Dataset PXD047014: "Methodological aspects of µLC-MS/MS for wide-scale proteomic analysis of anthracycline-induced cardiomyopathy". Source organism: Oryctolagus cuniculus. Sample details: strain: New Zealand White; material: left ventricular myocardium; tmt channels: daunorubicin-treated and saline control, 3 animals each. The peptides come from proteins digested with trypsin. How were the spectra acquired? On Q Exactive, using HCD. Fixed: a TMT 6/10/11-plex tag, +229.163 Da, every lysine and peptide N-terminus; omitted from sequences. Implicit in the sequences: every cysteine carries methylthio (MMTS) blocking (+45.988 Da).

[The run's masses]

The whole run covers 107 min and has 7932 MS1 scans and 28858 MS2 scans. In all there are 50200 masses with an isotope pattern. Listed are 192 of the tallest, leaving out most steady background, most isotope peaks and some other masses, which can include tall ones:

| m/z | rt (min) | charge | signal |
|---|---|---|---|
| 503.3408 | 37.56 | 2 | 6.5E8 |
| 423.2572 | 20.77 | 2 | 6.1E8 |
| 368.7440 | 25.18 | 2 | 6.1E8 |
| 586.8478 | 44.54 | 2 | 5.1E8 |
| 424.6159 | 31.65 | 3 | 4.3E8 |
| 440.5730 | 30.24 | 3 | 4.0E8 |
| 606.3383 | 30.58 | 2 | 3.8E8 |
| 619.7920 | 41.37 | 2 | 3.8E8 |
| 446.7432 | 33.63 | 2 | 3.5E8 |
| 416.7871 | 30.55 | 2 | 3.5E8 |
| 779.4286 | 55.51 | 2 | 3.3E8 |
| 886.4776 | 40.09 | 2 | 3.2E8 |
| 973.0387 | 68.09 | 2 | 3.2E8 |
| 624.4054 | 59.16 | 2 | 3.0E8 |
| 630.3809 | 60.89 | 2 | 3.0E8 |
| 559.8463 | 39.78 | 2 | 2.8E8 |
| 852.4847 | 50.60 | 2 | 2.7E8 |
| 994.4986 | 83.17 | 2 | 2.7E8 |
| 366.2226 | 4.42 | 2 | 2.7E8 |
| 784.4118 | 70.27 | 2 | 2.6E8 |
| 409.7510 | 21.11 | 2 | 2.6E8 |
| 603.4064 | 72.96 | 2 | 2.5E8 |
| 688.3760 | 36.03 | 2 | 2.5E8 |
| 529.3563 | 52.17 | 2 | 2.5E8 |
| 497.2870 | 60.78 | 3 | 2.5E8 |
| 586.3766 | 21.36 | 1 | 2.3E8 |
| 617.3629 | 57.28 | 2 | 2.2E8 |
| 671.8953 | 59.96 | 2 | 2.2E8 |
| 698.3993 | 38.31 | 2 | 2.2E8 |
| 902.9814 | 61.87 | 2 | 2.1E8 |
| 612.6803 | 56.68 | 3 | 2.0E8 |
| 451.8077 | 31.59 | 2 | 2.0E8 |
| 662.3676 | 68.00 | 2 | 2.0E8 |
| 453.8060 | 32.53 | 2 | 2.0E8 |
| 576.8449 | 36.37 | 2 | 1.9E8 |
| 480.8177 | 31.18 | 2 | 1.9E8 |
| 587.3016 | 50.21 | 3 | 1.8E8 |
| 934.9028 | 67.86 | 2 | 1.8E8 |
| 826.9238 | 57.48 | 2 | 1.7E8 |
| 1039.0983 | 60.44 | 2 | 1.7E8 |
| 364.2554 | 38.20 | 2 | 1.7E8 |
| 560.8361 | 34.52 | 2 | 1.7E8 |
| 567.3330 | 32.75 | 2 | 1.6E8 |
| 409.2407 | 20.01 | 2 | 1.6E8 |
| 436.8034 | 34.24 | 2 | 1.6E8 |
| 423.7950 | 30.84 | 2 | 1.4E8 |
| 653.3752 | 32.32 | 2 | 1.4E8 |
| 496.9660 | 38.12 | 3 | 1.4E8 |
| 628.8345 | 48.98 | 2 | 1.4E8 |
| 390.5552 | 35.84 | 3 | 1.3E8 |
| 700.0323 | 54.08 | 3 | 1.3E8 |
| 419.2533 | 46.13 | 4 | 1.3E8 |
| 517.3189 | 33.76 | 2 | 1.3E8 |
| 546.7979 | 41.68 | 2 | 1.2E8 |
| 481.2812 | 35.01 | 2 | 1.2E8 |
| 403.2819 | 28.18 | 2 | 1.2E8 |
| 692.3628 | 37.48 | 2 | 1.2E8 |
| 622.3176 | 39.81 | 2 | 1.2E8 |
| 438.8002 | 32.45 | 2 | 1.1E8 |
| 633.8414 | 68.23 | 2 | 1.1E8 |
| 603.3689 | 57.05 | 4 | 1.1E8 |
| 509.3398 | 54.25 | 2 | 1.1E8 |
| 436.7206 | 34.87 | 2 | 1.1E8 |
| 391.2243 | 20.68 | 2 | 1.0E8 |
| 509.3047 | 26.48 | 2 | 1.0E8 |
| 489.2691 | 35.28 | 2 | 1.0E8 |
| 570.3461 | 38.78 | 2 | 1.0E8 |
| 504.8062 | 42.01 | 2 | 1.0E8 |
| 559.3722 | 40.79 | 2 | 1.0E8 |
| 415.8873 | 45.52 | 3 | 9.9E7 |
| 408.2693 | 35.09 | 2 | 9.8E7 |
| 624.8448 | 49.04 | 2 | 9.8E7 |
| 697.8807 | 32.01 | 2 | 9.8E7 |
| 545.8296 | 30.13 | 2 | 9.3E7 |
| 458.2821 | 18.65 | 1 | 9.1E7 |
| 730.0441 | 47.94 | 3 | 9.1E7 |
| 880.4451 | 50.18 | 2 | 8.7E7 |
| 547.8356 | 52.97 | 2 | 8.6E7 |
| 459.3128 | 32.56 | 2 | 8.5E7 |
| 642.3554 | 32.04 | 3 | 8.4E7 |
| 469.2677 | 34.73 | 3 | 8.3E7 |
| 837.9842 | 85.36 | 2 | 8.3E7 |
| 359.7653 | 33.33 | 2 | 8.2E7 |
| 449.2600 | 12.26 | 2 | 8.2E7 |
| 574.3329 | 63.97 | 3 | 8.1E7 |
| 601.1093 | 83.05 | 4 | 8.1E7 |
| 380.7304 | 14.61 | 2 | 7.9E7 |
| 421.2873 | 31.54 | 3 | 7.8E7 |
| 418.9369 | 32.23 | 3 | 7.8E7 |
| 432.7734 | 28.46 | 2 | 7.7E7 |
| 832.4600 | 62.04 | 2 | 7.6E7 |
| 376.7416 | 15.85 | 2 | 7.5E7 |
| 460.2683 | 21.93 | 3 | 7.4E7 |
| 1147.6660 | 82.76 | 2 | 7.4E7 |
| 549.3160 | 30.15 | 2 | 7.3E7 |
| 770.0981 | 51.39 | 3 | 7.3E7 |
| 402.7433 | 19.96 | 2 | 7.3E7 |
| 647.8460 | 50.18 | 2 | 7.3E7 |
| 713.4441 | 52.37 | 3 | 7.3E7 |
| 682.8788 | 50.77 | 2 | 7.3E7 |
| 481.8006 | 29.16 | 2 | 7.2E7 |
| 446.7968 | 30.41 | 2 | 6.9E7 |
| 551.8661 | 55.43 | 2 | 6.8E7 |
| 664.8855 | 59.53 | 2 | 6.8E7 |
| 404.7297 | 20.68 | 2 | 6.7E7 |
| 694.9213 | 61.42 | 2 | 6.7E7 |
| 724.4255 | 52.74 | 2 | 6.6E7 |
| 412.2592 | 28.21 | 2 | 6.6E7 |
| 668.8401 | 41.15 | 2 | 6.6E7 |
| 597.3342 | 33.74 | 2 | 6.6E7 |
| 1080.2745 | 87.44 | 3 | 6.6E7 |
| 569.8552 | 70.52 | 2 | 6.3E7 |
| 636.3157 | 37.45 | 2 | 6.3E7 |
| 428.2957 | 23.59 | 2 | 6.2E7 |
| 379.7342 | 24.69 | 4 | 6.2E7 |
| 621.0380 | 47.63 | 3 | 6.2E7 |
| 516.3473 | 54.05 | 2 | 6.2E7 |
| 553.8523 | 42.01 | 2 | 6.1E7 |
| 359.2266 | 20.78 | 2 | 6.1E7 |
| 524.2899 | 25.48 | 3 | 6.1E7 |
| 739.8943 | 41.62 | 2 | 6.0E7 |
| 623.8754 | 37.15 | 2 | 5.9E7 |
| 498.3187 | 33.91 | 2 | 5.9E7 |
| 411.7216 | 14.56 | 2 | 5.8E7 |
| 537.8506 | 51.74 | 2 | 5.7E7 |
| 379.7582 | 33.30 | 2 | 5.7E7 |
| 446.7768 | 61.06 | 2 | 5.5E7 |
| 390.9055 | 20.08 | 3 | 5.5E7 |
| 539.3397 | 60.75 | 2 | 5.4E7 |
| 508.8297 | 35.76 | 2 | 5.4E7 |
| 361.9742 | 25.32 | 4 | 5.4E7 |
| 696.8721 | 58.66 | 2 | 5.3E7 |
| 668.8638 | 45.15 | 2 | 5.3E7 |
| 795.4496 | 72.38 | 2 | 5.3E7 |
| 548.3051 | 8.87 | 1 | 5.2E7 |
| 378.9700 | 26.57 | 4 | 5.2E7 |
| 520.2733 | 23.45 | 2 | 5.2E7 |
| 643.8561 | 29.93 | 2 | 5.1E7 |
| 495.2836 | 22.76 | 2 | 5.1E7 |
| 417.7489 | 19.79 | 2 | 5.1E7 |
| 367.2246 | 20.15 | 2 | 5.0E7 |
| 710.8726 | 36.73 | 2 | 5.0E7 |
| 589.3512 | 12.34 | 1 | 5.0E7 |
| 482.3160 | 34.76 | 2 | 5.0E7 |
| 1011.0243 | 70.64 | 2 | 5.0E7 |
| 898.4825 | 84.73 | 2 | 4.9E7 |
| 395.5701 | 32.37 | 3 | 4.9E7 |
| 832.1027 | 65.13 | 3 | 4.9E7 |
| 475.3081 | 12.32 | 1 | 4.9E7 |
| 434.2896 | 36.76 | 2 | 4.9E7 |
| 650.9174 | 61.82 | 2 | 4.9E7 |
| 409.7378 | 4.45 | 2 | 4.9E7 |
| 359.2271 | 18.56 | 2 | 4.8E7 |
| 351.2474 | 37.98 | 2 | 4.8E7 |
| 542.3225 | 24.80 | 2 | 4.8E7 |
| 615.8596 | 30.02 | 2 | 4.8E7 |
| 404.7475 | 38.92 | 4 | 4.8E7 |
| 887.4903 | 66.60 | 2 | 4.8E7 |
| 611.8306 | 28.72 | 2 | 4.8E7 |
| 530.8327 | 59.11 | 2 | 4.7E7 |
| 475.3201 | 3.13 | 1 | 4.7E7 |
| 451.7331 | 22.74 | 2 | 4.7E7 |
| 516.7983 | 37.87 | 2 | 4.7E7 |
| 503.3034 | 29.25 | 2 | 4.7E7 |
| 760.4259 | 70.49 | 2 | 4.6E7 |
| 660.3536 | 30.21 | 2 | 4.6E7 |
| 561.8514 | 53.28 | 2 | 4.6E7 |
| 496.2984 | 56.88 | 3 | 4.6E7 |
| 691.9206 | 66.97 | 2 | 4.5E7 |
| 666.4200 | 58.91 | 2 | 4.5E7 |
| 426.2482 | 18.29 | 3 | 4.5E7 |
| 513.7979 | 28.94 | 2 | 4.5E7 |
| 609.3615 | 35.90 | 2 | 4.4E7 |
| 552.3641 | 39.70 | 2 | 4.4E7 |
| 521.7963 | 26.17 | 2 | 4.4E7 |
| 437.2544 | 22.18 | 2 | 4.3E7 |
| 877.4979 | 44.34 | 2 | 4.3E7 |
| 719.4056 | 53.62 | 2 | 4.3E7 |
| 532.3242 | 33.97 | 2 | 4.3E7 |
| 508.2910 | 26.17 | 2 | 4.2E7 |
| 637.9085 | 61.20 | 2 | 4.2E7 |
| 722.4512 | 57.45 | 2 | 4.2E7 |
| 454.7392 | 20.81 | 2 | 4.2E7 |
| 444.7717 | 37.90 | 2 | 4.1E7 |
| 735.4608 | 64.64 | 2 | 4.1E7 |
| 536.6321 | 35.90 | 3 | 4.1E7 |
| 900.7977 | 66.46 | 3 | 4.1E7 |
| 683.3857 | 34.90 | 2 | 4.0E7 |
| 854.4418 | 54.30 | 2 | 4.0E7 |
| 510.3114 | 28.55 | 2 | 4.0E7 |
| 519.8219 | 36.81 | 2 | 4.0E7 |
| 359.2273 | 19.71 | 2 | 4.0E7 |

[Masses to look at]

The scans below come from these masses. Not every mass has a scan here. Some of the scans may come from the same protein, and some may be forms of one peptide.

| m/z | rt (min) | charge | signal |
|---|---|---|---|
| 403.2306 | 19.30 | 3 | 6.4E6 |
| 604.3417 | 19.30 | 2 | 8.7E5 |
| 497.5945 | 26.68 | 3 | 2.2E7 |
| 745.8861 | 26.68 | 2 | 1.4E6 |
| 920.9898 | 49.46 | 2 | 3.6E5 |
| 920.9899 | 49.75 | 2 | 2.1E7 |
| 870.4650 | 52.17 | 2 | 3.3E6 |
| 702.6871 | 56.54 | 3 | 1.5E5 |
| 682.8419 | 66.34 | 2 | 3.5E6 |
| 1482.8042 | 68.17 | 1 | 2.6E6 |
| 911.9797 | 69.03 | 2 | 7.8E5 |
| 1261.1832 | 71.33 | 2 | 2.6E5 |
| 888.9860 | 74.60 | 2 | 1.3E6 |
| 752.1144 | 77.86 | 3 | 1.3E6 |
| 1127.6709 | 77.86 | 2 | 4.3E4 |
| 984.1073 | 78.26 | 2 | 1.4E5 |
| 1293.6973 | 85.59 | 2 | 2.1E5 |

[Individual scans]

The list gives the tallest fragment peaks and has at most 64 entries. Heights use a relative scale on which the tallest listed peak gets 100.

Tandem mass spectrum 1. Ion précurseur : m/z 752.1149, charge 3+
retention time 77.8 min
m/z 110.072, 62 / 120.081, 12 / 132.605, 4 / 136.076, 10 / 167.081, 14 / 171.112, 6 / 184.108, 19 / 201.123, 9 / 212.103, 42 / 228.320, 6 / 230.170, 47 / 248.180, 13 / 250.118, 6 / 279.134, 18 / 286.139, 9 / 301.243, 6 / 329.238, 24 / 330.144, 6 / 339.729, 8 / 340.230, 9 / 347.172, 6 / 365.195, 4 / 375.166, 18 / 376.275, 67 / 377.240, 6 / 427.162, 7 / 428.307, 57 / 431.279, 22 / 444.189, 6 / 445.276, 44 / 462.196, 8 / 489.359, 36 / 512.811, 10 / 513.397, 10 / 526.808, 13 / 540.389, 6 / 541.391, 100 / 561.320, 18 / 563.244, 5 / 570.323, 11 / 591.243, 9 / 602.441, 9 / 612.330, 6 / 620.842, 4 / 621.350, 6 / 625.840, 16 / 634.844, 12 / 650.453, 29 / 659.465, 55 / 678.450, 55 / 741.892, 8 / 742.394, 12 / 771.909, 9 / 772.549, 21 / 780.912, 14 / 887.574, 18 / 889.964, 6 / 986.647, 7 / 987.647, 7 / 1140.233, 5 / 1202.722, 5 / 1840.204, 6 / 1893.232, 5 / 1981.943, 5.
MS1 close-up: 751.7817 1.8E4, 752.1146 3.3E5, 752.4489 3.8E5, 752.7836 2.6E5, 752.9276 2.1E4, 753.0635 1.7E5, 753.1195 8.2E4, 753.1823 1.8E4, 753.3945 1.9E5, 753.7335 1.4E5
Peptide: VVLHPNYSEVDIGLIK
Conf.: 0.99
Source protein: Haptoglobin (HP, P19007)
Assignments:
- imm(H), 110.072
- imm(Y), 136.076
- int. IG, 171.112
- int. PN-CO, 184.108
- int. PN, 212.103
- intact tag, 230.170
- int. DIG, 286.139
- a1, 301.243
- b1, 329.238
- b4²⁺, 339.729
- int. PNY, 375.166
- y1, 376.275
- b2, 428.307
- b6²⁺, 445.276
- int. PNYS, 462.196
- y2, 489.359
- a3, 513.397
- b7²⁺, 526.808
- b3, 541.391
- b8-H2O²⁺, 561.320
- b8²⁺, 570.323
- int. PNYSE, 591.243
- y3, 602.441
- b9-H2O²⁺, 625.840
- b9²⁺, 634.844
- a4, 650.453
- y4, 659.465
- b4, 678.450
- b11²⁺, 741.892
- b11²⁺ 13C, 742.394
- y5, 772.549
- y6, 887.574
- y7, 986.647
- y7 13C, 987.647
- y9, 1202.722

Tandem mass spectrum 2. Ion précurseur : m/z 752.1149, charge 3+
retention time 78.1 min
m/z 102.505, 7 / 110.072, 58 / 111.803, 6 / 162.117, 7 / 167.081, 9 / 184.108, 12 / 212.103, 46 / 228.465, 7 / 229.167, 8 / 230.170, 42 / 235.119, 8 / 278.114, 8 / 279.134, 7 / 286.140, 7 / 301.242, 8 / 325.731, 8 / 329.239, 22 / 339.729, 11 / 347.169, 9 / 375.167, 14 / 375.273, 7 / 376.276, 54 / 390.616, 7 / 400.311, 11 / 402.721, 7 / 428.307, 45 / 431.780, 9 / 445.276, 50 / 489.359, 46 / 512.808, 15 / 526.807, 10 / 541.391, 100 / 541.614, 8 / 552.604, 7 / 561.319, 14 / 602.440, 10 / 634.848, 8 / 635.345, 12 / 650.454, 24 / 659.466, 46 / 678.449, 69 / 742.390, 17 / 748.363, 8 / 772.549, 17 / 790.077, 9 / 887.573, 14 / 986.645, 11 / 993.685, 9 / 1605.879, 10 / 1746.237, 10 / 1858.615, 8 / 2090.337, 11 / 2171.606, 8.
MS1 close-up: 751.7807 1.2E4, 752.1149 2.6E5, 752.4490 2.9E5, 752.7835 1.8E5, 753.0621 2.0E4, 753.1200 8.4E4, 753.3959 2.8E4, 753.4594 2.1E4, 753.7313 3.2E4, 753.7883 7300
Same precursor as scan 1 and at about the same time. Recurring here: scan 1's b9²⁺, y1, y2, y3, y4, y5, y6 and y7.
Peptide: VVLHPNYSEVDIGLIK
Conf.: 0.99
Source protein: Haptoglobin (HP, P19007)
Assignments:
- imm(H), 110.072
- int. PN-CO, 184.108
- int. PN, 212.103
- intact tag, 230.170
- int. HP, 235.119
- int. NY, 278.114
- int. DIG, 286.140
- a1, 301.242
- b1, 329.239
- b4²⁺, 339.729
- int. PNY, 375.167
- y1, 376.276
- a2, 400.311
- b2, 428.307
- b6²⁺, 445.276
- y2, 489.359
- b7²⁺, 526.807
- b3, 541.391
- b8-H2O²⁺, 561.319
- y3, 602.440
- b9²⁺, 634.848
- b9²⁺ 13C, 635.345
- a4, 650.454
- y4, 659.466
- b4, 678.449
- y5, 772.549
- y6, 887.573
- y7, 986.645

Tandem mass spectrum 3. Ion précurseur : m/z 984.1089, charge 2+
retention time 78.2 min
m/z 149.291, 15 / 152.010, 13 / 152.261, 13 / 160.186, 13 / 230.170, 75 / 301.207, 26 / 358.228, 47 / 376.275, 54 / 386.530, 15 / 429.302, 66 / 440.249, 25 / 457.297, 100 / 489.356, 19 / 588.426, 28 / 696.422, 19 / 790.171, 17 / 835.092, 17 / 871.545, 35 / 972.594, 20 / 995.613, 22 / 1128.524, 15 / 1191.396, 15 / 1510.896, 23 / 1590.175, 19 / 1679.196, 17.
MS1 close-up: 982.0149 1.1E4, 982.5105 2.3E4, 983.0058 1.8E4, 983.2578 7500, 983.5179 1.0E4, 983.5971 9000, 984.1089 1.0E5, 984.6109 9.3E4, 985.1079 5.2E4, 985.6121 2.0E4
Peptide: AGVPAASLVTPADVIK
Conf.: 0.90
Source protein: Solute carrier family 25 member 12 (SLC25A12, G1T2J6)
Assignments:
- intact tag, 230.170
- b1, 301.207
- b2, 358.228
- y1, 376.275
- a3, 429.302
- int. PAASL, 440.249
- b3, 457.297
- y2, 489.356
- y3, 588.426
- b6, 696.422
- y6, 871.545
- y7, 972.594
- b9, 995.613
- y13, 1510.896

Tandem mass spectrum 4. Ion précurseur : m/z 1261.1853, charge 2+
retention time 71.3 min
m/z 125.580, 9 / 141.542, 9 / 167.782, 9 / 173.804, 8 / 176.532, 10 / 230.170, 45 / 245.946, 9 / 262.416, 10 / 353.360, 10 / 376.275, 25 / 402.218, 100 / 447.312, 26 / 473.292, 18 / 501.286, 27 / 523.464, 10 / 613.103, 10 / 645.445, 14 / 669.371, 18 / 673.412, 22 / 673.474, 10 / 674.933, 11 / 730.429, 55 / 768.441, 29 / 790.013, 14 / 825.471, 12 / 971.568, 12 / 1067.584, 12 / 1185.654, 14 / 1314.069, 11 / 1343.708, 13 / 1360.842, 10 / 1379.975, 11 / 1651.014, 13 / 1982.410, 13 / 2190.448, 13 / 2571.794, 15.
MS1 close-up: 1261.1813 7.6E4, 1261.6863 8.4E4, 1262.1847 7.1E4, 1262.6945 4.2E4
Peptide: GDVPAVGLEGPDVDLQGPEAK
Conf.: 0.99
Source protein: AHNAK nucleoprotein (A0A5F9CJ13)
Assignments:
- intact tag, 230.170
- y1, 376.275
- b2, 402.218
- y2, 447.312
- a3, 473.292
- b3, 501.286
- b5, 669.371
- y4, 673.412
- y5, 730.429
- b6, 768.441
- b7, 825.471
- y7, 971.568
- b9, 1067.584
- y9, 1185.654

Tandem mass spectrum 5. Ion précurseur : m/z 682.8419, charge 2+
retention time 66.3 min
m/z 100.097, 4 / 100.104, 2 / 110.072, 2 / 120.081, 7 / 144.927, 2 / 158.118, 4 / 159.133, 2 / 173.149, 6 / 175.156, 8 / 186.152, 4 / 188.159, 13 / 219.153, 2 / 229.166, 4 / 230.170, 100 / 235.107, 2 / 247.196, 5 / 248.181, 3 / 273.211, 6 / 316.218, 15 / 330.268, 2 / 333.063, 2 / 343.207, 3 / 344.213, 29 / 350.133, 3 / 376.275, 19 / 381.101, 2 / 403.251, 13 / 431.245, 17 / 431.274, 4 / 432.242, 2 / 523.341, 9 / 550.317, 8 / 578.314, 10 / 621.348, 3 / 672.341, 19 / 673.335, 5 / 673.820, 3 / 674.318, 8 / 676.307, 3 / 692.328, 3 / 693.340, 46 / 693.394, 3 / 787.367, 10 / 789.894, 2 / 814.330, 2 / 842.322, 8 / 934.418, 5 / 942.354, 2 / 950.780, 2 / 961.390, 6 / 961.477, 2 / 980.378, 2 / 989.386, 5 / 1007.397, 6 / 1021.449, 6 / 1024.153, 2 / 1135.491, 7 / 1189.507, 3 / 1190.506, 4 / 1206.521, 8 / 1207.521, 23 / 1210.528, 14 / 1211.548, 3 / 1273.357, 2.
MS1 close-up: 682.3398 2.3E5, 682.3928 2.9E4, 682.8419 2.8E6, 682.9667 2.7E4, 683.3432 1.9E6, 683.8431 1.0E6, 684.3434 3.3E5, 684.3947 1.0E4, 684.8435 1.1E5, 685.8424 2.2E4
Peptide: NSFDCFK
Conf.: 0.99
Source protein: Solute carrier family 25 member 12 (SLC25A12, G1T2J6)
Assignments:
- imm(F), 120.081
- intact tag, 230.170
- int. SF, 235.107
- a1, 316.218
- b1, 344.213
- int. SFD, 350.133
- y1, 376.275
- a2, 403.251
- b2, 431.245
- y2, 523.341
- a3, 550.317
- b3, 578.314
- y3, 672.341
- precursor-NH3²⁺, 674.318
- b4-NH3, 676.307
- b4, 693.340
- y4, 787.367

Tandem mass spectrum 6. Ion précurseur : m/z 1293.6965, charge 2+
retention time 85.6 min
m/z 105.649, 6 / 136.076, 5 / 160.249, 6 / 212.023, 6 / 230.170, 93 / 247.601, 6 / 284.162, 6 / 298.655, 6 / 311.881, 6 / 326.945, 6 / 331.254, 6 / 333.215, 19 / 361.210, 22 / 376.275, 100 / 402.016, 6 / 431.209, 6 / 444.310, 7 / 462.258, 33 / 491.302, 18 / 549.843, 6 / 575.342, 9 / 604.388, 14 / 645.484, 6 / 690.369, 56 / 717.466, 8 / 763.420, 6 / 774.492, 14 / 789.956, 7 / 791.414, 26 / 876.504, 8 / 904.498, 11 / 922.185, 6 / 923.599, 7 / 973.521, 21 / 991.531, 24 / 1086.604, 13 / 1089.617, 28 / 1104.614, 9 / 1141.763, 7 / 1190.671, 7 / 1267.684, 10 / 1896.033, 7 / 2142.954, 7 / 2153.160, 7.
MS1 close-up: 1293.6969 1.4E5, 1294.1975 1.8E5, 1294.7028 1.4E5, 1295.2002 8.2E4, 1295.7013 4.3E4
Peptide: MTLDTLSIYETPSMGLLDK
Conf.: 0.99
Source protein: Eukaryotic translation initiation factor 3 subunit B (EIF3B, A0A4P1LX85)
Assignments:
- imm(Y), 136.076
- intact tag, 230.170
- a1, 333.215
- b1, 361.210
- y1, 376.275
- b2, 462.258
- y2, 491.302
- b3, 575.342
- y3, 604.388
- b4, 690.369
- y4, 717.466
- a5, 763.420
- y5, 774.492
- b5, 791.414
- a6, 876.504
- b6, 904.498
- b7-H2O, 973.521
- b7, 991.531
- b8-H2O, 1086.604
- y8, 1089.617
- b8, 1104.614
- y9, 1190.671
- b9, 1267.684

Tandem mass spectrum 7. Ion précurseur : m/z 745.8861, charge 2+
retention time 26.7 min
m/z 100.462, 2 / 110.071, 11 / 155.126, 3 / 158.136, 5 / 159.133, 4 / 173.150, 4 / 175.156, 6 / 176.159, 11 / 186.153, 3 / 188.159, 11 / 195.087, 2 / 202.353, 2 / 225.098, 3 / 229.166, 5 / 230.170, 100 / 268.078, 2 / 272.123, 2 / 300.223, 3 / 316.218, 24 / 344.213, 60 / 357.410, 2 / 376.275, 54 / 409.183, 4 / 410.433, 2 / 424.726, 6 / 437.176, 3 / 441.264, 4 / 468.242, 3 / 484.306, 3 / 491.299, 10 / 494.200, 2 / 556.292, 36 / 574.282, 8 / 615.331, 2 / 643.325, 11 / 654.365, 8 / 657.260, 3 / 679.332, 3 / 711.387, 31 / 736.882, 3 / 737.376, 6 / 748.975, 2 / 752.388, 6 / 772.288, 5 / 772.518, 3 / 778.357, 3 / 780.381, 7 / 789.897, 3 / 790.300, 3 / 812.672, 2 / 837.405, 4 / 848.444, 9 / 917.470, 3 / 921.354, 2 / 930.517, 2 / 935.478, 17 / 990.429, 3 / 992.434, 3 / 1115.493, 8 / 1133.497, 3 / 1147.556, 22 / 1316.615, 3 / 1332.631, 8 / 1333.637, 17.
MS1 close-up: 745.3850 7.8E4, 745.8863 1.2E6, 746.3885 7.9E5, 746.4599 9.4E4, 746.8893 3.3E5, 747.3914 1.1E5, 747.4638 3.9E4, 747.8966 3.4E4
Peptide: NPDSHGYDK
Conf.: 0.99
Source protein: NADH dehydrogenase [ubiquinone] 1 beta subcomplex subunit 11, mitochondrial (NDUFB11, G1SV04)
Assignments:
- imm(H), 110.071
- int. HG, 195.087
- int. SH, 225.098
- intact tag, 230.170
- a1, 316.218
- b1, 344.213
- y1, 376.275
- y5²⁺, 424.726
- int. PDSH, 437.176
- b2, 441.264
- y6²⁺, 468.242
- y2, 491.299
- int. PDSHG, 494.200
- b3, 556.292
- y8²⁺, 574.282
- a4, 615.331
- b4, 643.325
- y3, 654.365
- int. PDSHGY, 657.260
- y4, 711.387
- precursor-H2O²⁺, 736.882
- precursor-NH3²⁺, 737.376
- a5, 752.388
- b5, 780.381
- b6, 837.405
- y5, 848.444
- y6-H2O, 917.470
- y6, 935.478
- b8, 1115.493
- y8, 1147.556

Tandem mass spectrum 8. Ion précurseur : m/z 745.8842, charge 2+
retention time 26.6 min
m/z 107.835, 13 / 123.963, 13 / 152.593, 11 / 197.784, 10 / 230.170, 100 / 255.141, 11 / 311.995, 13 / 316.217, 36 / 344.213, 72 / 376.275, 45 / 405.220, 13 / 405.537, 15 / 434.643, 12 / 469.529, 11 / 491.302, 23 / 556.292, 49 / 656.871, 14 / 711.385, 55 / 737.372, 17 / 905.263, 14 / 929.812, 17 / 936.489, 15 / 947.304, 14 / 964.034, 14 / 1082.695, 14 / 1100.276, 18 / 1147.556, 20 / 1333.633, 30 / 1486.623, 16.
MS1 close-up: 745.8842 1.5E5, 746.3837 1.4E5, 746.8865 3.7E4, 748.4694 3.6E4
The same precursor as scan 7 and at about the same time. The peaks in common include that scan's b1, b3, y1, y2, y4 and y8.
Peptide: NPDSHGYDK
Conf.: 0.98
Source protein: NADH dehydrogenase [ubiquinone] 1 beta subcomplex subunit 11, mitochondrial (NDUFB11, G1SV04)
Assignments:
- intact tag, 230.170
- a1, 316.217
- b1, 344.213
- y1, 376.275
- y2, 491.302
- b3, 556.292
- y4, 711.385
- precursor-NH3²⁺, 737.372
- y8, 1147.556

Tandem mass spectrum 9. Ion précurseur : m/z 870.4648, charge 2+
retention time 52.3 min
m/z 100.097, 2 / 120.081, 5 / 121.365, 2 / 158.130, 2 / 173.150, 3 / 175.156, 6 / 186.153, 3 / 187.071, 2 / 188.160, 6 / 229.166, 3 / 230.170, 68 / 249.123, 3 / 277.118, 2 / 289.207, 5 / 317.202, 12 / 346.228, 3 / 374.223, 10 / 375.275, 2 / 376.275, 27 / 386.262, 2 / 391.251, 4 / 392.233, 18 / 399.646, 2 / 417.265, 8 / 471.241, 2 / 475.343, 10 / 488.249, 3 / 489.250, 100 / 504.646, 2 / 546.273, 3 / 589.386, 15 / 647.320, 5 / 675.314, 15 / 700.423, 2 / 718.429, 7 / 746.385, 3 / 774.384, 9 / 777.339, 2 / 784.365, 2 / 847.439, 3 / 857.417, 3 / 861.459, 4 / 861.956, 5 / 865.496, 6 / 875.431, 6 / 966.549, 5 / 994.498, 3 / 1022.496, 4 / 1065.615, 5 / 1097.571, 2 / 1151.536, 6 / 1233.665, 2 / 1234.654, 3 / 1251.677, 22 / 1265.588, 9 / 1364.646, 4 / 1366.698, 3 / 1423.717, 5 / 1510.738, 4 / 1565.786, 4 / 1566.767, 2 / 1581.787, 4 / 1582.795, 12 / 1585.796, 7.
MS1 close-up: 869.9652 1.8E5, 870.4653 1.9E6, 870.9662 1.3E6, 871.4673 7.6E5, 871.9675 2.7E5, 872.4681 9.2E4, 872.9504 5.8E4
Peptide: SGN(+0.98)GEVTFENVK
Conf.: 0.99
Source protein: Solute carrier family 25 member 12 (SLC25A12, G1T2J6)
Assignments:
- imm(F), 120.081
- int. GE, 187.071
- intact tag, 230.170
- int. TF, 249.123
- int. FE, 277.118
- a1, 289.207
- b1, 317.202
- a2, 346.228
- b2, 374.223
- y1, 376.275
- b3-H2O, 471.241
- y2, 475.343
- b3, 489.250
- b4, 546.273
- y3, 589.386
- a5, 647.320
- b5, 675.314
- y4-H2O, 700.423
- y4, 718.429
- a6, 746.385
- b6, 774.384
- a7, 847.439
- b7-H2O, 857.417
- precursor-H2O²⁺, 861.459
- precursor-NH3²⁺, 861.956
- y5, 865.496
- b7, 875.431
- y6, 966.549
- a8, 994.498
- b8, 1022.496
- y7, 1065.615
- b9, 1151.536
- y9-H2O, 1233.665
- y9-NH3, 1234.654
- y9, 1251.677
- b10, 1265.588
- b11, 1364.646
- y10, 1366.698
- y11, 1423.717

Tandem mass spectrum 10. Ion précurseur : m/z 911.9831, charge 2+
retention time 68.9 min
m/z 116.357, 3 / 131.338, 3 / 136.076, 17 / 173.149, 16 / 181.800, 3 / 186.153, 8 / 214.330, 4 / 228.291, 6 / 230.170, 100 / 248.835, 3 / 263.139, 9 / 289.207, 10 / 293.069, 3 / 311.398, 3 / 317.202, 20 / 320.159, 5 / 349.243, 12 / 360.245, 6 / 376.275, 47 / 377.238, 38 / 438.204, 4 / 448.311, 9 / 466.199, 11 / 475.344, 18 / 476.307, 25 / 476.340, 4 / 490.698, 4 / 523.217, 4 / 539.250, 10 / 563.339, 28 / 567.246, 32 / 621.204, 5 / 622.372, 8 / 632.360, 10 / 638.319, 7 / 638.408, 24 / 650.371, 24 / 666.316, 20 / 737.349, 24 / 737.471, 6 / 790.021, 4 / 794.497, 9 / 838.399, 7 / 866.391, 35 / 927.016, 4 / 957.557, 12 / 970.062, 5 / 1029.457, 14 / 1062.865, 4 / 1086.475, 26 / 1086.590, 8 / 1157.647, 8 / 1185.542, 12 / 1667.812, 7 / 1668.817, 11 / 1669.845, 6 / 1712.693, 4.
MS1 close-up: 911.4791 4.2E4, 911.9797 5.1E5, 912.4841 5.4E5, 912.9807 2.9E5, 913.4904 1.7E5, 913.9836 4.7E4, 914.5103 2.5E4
Peptide: SCTVAEYGVYVK
Conf.: 0.99
Source protein: Haptoglobin (HP, P19007)
Assignments:
- imm(Y), 136.076
- intact tag, 230.170
- int. VY, 263.139
- a1, 289.207
- b1, 317.202
- int. YGV, 320.159
- y1, 376.275
- a2, 438.204
- b2, 466.199
- y2, 475.344
- a3, 539.250
- b3, 567.246
- a4, 638.319
- y3, 638.408
- b4, 666.316
- b5, 737.349
- y4, 737.471
- y5, 794.497
- a6, 838.399
- b6, 866.391
- y6, 957.557
- b7, 1029.457
- b8, 1086.475
- y7, 1086.590
- y8, 1157.647
- b9, 1185.542

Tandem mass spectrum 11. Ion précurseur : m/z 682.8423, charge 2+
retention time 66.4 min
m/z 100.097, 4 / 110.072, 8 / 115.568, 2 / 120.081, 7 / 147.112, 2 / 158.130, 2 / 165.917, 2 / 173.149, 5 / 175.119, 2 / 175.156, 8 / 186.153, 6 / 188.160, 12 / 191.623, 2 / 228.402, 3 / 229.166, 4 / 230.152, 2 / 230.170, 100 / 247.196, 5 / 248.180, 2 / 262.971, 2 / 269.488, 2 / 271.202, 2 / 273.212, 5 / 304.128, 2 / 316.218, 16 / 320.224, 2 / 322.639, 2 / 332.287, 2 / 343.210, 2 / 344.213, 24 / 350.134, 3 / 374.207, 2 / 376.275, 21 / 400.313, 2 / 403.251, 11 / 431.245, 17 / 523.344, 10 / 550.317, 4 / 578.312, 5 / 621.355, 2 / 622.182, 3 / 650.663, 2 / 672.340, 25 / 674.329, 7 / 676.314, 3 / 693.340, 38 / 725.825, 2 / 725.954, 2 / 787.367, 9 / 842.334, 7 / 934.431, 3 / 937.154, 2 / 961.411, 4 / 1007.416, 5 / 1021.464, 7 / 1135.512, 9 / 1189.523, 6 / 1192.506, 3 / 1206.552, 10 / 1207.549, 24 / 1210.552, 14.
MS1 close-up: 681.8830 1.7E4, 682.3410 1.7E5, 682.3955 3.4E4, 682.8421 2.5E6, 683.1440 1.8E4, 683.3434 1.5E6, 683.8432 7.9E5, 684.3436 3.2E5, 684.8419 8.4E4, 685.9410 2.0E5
The same precursor as scan 5 and at about the same time. Recurring here: scan 5's b1, b2, b3, b4, y1, y2, y3 and y4.
Peptide: NSFDCFK
Conf.: 0.99
Source protein: Solute carrier family 25 member 12 (SLC25A12, G1T2J6)
Assignments:
- imm(F), 120.081
- intact tag, 230.170
- a1, 316.218
- b1, 344.213
- int. SFD, 350.134
- y1, 376.275
- a2, 403.251
- b2, 431.245
- y2, 523.344
- a3, 550.317
- b3, 578.312
- y3, 672.340
- precursor-NH3²⁺, 674.329
- b4-NH3, 676.314
- b4, 693.340
- y4, 787.367
- b5, 842.334
- y5, 934.431
- y6, 1021.464

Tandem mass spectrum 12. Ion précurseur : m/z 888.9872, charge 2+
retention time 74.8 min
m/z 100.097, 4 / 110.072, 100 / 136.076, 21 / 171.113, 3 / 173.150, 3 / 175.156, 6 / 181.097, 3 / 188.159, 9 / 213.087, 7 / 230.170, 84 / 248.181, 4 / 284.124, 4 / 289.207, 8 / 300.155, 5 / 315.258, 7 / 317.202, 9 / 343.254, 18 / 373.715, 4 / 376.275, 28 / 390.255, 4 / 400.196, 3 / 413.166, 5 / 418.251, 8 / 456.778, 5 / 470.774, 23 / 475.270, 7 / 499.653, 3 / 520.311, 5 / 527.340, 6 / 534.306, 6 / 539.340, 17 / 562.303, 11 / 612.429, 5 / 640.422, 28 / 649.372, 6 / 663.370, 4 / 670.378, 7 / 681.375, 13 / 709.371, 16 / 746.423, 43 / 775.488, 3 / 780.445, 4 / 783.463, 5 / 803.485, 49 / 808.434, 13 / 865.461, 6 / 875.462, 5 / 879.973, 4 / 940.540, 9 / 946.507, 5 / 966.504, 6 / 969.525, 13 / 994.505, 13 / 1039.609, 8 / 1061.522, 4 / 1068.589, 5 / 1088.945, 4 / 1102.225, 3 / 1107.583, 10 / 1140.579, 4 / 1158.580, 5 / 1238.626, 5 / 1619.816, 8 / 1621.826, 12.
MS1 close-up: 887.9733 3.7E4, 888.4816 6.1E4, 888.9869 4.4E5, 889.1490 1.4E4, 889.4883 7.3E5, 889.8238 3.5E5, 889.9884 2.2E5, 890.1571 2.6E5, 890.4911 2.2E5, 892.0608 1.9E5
Peptide: STGSFVGELMYK
Conf.: 0.99
Source protein: a variant or close relative of Solute carrier family 25 member 12 (SLC25A12, G1T2J6)
Assignments:
- imm(Y), 136.076
- intact tag, 230.170
- a1, 289.207
- int. GEL, 300.155
- b1, 317.202
- y1, 376.275
- a2, 390.255
- b2, 418.251
- b3, 475.270
- a4, 534.306
- y2, 539.340
- b4, 562.303
- y3, 670.378
- a5, 681.375
- b5, 709.371
- a6, 780.445
- y4, 783.463
- b6, 808.434
- b7, 865.461
- precursor-H2O²⁺, 879.973
- a8, 966.504
- y6, 969.525
- b8, 994.505
- y7, 1068.589
- b9, 1107.583
- b10, 1238.626
Further peaks fit a co-eluting peptide: LPSLYHVLGPTTPDAEPGSEK (3+), giving b3 527.340, b4 640.422, y4 649.372, y5 746.423, b5 803.485, y6 875.462, b6 940.540, y7 946.507, b7 1039.609, y9 1158.580

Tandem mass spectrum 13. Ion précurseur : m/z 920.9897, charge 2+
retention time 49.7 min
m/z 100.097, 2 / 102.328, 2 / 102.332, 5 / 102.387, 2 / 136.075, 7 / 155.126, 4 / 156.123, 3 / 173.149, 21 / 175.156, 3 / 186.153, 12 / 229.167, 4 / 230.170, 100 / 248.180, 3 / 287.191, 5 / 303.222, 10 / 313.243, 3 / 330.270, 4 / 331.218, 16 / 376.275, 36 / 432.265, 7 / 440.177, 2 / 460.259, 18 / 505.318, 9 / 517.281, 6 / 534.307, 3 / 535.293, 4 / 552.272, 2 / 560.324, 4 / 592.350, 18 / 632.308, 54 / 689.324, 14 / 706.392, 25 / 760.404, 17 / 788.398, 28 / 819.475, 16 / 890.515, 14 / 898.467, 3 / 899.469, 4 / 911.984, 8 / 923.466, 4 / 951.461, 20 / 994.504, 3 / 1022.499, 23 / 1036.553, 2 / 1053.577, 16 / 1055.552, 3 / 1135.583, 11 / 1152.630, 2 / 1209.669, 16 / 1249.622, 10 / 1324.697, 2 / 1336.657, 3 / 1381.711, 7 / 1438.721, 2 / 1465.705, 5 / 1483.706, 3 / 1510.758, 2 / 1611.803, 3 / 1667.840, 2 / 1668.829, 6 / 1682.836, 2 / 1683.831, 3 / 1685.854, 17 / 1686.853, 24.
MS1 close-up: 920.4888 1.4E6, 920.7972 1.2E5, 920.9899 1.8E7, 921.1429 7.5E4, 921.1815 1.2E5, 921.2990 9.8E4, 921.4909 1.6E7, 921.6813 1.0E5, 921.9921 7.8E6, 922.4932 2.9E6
Peptide: TEGDGVYALNSEK
Conf.: 0.99
Source protein: Haptoglobin (HP, P19007)
Assignments:
- imm(Y), 136.075
- intact tag, 230.170
- a1, 303.222
- b1, 331.218
- y1, 376.275
- a2, 432.265
- b2, 460.259
- y2, 505.318
- b3, 517.281
- y3, 592.350
- b4, 632.308
- b5, 689.324
- y4, 706.392
- a6, 760.404
- b6, 788.398
- y5, 819.475
- y6, 890.515
- precursor-H2O²⁺, 911.984
- a7, 923.466
- b7, 951.461
- a8, 994.504
- b8, 1022.499
- y7-NH3, 1036.553
- y7, 1053.577
- b9, 1135.583
- y9, 1209.669
- b10, 1249.622
- y10, 1324.697
- b11, 1336.657
- y11, 1381.711
- b12, 1465.705
- y12, 1510.758

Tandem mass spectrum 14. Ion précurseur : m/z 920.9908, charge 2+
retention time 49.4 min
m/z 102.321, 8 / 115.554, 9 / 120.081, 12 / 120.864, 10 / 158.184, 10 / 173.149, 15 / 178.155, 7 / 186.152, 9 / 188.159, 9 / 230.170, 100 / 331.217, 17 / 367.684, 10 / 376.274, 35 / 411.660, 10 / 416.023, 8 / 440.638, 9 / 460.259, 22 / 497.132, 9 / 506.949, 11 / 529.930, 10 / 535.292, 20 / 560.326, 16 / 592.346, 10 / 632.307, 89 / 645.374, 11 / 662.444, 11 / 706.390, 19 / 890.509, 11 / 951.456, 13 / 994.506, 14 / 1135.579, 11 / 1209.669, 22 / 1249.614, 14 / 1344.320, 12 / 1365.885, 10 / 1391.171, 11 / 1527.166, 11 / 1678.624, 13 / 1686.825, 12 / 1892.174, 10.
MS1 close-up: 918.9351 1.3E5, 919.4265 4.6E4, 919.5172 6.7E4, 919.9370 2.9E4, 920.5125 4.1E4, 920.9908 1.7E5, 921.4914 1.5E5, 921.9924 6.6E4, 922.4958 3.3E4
The same precursor as scan 13 and at about the same time. Recurring here: scan 13's b7, b9, b10, y1, y3, y4, y6 and y9.
Peptide: TEGDGVYALNSEK
Conf.: 0.99
Source protein: Haptoglobin (HP, P19007)
Assignments:
- intact tag, 230.170
- b1, 331.217
- y1, 376.274
- b2, 460.259
- y3, 592.346
- b4, 632.307
- y4, 706.390
- y6, 890.509
- b7, 951.456
- b9, 1135.579
- y9, 1209.669
- b10, 1249.614

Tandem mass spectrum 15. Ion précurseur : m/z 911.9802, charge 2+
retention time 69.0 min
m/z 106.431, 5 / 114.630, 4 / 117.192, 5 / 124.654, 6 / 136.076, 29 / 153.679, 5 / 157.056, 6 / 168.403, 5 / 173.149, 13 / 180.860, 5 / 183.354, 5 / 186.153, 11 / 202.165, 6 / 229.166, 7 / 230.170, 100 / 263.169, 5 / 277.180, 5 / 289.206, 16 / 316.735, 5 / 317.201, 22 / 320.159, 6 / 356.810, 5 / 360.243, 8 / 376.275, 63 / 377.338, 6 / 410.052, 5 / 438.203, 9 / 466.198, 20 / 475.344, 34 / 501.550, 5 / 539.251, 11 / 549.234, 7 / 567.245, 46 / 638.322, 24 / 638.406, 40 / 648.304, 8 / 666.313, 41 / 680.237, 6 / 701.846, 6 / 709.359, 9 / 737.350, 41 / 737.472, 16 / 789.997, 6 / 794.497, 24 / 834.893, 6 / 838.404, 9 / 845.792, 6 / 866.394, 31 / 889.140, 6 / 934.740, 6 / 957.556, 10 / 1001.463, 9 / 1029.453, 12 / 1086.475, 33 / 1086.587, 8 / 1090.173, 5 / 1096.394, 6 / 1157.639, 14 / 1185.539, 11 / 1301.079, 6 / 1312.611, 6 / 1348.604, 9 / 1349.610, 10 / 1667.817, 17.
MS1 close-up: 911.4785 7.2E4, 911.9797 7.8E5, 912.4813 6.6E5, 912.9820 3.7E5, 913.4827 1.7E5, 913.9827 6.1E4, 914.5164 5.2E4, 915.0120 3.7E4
Same precursor as scan 10 and at about the same time. The peaks in common include that scan's y1, y2, y3, y4, y5, y6, y7 and y8.
Peptide: SCTVAEYGVYVK
Conf.: 0.99
Source protein: Haptoglobin (HP, P19007)
Assignments:
- imm(Y), 136.076
- intact tag, 230.170
- a1, 289.206
- b1, 317.201
- int. YGV, 320.159
- y1, 376.275
- a2, 438.203
- b2, 466.198
- y2, 475.344
- a3, 539.251
- b3-H2O, 549.234
- b3, 567.245
- a4, 638.322
- y3, 638.406
- b4-H2O, 648.304
- b4, 666.313
- a5, 709.359
- b5, 737.350
- y4, 737.472
- y5, 794.497
- b6, 866.394
- y6, 957.556
- a7, 1001.463
- b7, 1029.453
- b8, 1086.475
- y7, 1086.587
- y8, 1157.639
- b9, 1185.539
- b10, 1348.604
- b10 13C, 1349.610

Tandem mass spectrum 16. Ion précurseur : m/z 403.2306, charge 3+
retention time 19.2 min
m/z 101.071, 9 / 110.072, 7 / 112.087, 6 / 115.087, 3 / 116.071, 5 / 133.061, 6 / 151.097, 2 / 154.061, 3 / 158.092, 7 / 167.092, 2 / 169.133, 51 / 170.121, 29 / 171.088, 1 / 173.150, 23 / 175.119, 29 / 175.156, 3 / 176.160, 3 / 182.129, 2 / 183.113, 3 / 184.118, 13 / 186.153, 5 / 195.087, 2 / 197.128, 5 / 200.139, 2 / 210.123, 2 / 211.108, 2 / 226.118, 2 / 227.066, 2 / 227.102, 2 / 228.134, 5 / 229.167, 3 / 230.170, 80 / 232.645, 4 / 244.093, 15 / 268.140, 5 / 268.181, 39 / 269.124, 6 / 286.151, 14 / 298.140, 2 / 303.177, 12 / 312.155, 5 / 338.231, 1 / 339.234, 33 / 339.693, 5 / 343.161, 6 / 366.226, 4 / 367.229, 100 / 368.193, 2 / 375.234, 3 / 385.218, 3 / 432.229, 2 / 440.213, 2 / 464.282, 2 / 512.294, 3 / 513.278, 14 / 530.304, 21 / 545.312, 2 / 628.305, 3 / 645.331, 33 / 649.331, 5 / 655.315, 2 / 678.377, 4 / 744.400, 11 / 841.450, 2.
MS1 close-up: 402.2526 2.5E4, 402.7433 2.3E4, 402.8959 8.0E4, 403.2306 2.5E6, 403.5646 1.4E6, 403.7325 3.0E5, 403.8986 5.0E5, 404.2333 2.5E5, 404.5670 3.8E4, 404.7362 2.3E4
Peptide: HPVDQVQR
Conf.: 0.99
Source protein: Haptoglobin (HP, P19007)
Assignments:
- imm(Q), 101.071
- imm(H), 110.072
- imm(R-NH3), 112.087
- y1-NH3, 158.092
- int. PV-CO, 169.133
- y1, 175.119
- b1²⁺, 184.118
- int. PV, 197.128
- int. QV-CO, 200.139
- int. QV, 228.134
- intact tag, 230.170
- b2²⁺, 232.645
- int. DQ, 244.093
- y2-NH3, 286.151
- y2, 303.177
- int. PVD, 312.155
- a1, 339.234
- b4²⁺, 339.693
- int. VDQ, 343.161
- b1, 367.229
- y3-NH3, 385.218
- int. PVDQ, 440.213
- b2, 464.282
- y4-H2O, 512.294
- y4-NH3, 513.278
- y4, 530.304
- y5-NH3, 628.305
- y5, 645.331
- b4, 678.377
- y6, 744.400
- y7, 841.450

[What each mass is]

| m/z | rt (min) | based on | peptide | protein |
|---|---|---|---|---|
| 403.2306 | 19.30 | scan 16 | HPVDQVQR | HP |
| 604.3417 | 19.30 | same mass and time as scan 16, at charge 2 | HPVDQVQR | HP |
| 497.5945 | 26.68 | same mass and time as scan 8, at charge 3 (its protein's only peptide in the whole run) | NPDSHGYDK | NDUFB11 (rests on one peptide) |
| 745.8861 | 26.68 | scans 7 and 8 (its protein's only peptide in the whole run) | NPDSHGYDK | NDUFB11 (rests on one peptide) |
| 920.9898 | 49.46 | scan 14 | TEGDGVYALNSEK | HP |
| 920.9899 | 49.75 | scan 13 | TEGDGVYALNSEK | HP |
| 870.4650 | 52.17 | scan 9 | SGN(+0.98)GEVTFENVK | SLC25A12 |
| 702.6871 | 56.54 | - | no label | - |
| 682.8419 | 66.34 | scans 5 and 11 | NSFDCFK | SLC25A12 |
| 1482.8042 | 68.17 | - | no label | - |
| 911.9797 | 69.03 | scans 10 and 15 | SCTVAEYGVYVK | HP |
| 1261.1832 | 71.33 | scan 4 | GDVPAVGLEGPDVDLQGPEAK | AHNAK nucleoprotein (A0A5F9CJ13) |
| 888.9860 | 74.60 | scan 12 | STGSFVGELMYK | a variant or close relative of SLC25A12 |
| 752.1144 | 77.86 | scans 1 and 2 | VVLHPNYSEVDIGLIK | HP |
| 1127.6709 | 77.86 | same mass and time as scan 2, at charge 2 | VVLHPNYSEVDIGLIK | HP |
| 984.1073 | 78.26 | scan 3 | AGVPAASLVTPADVIK | SLC25A12 |
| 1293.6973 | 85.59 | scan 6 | MTLDTLSIYETPSMGLLDK | EIF3B |

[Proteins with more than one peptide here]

- Scans 1, 2, 10, 13, 14, 15 and 16: 4 peptides of Haptoglobin (HP, P19007). These scans cover residues 60-72, 95-102, 177-192 and 321-332 of its 347 residues.
- Scans 3, 5, 9, 11 and 12: 4 peptides of Solute carrier family 25 member 12 (SLC25A12, G1T2J6) or of its close relatives.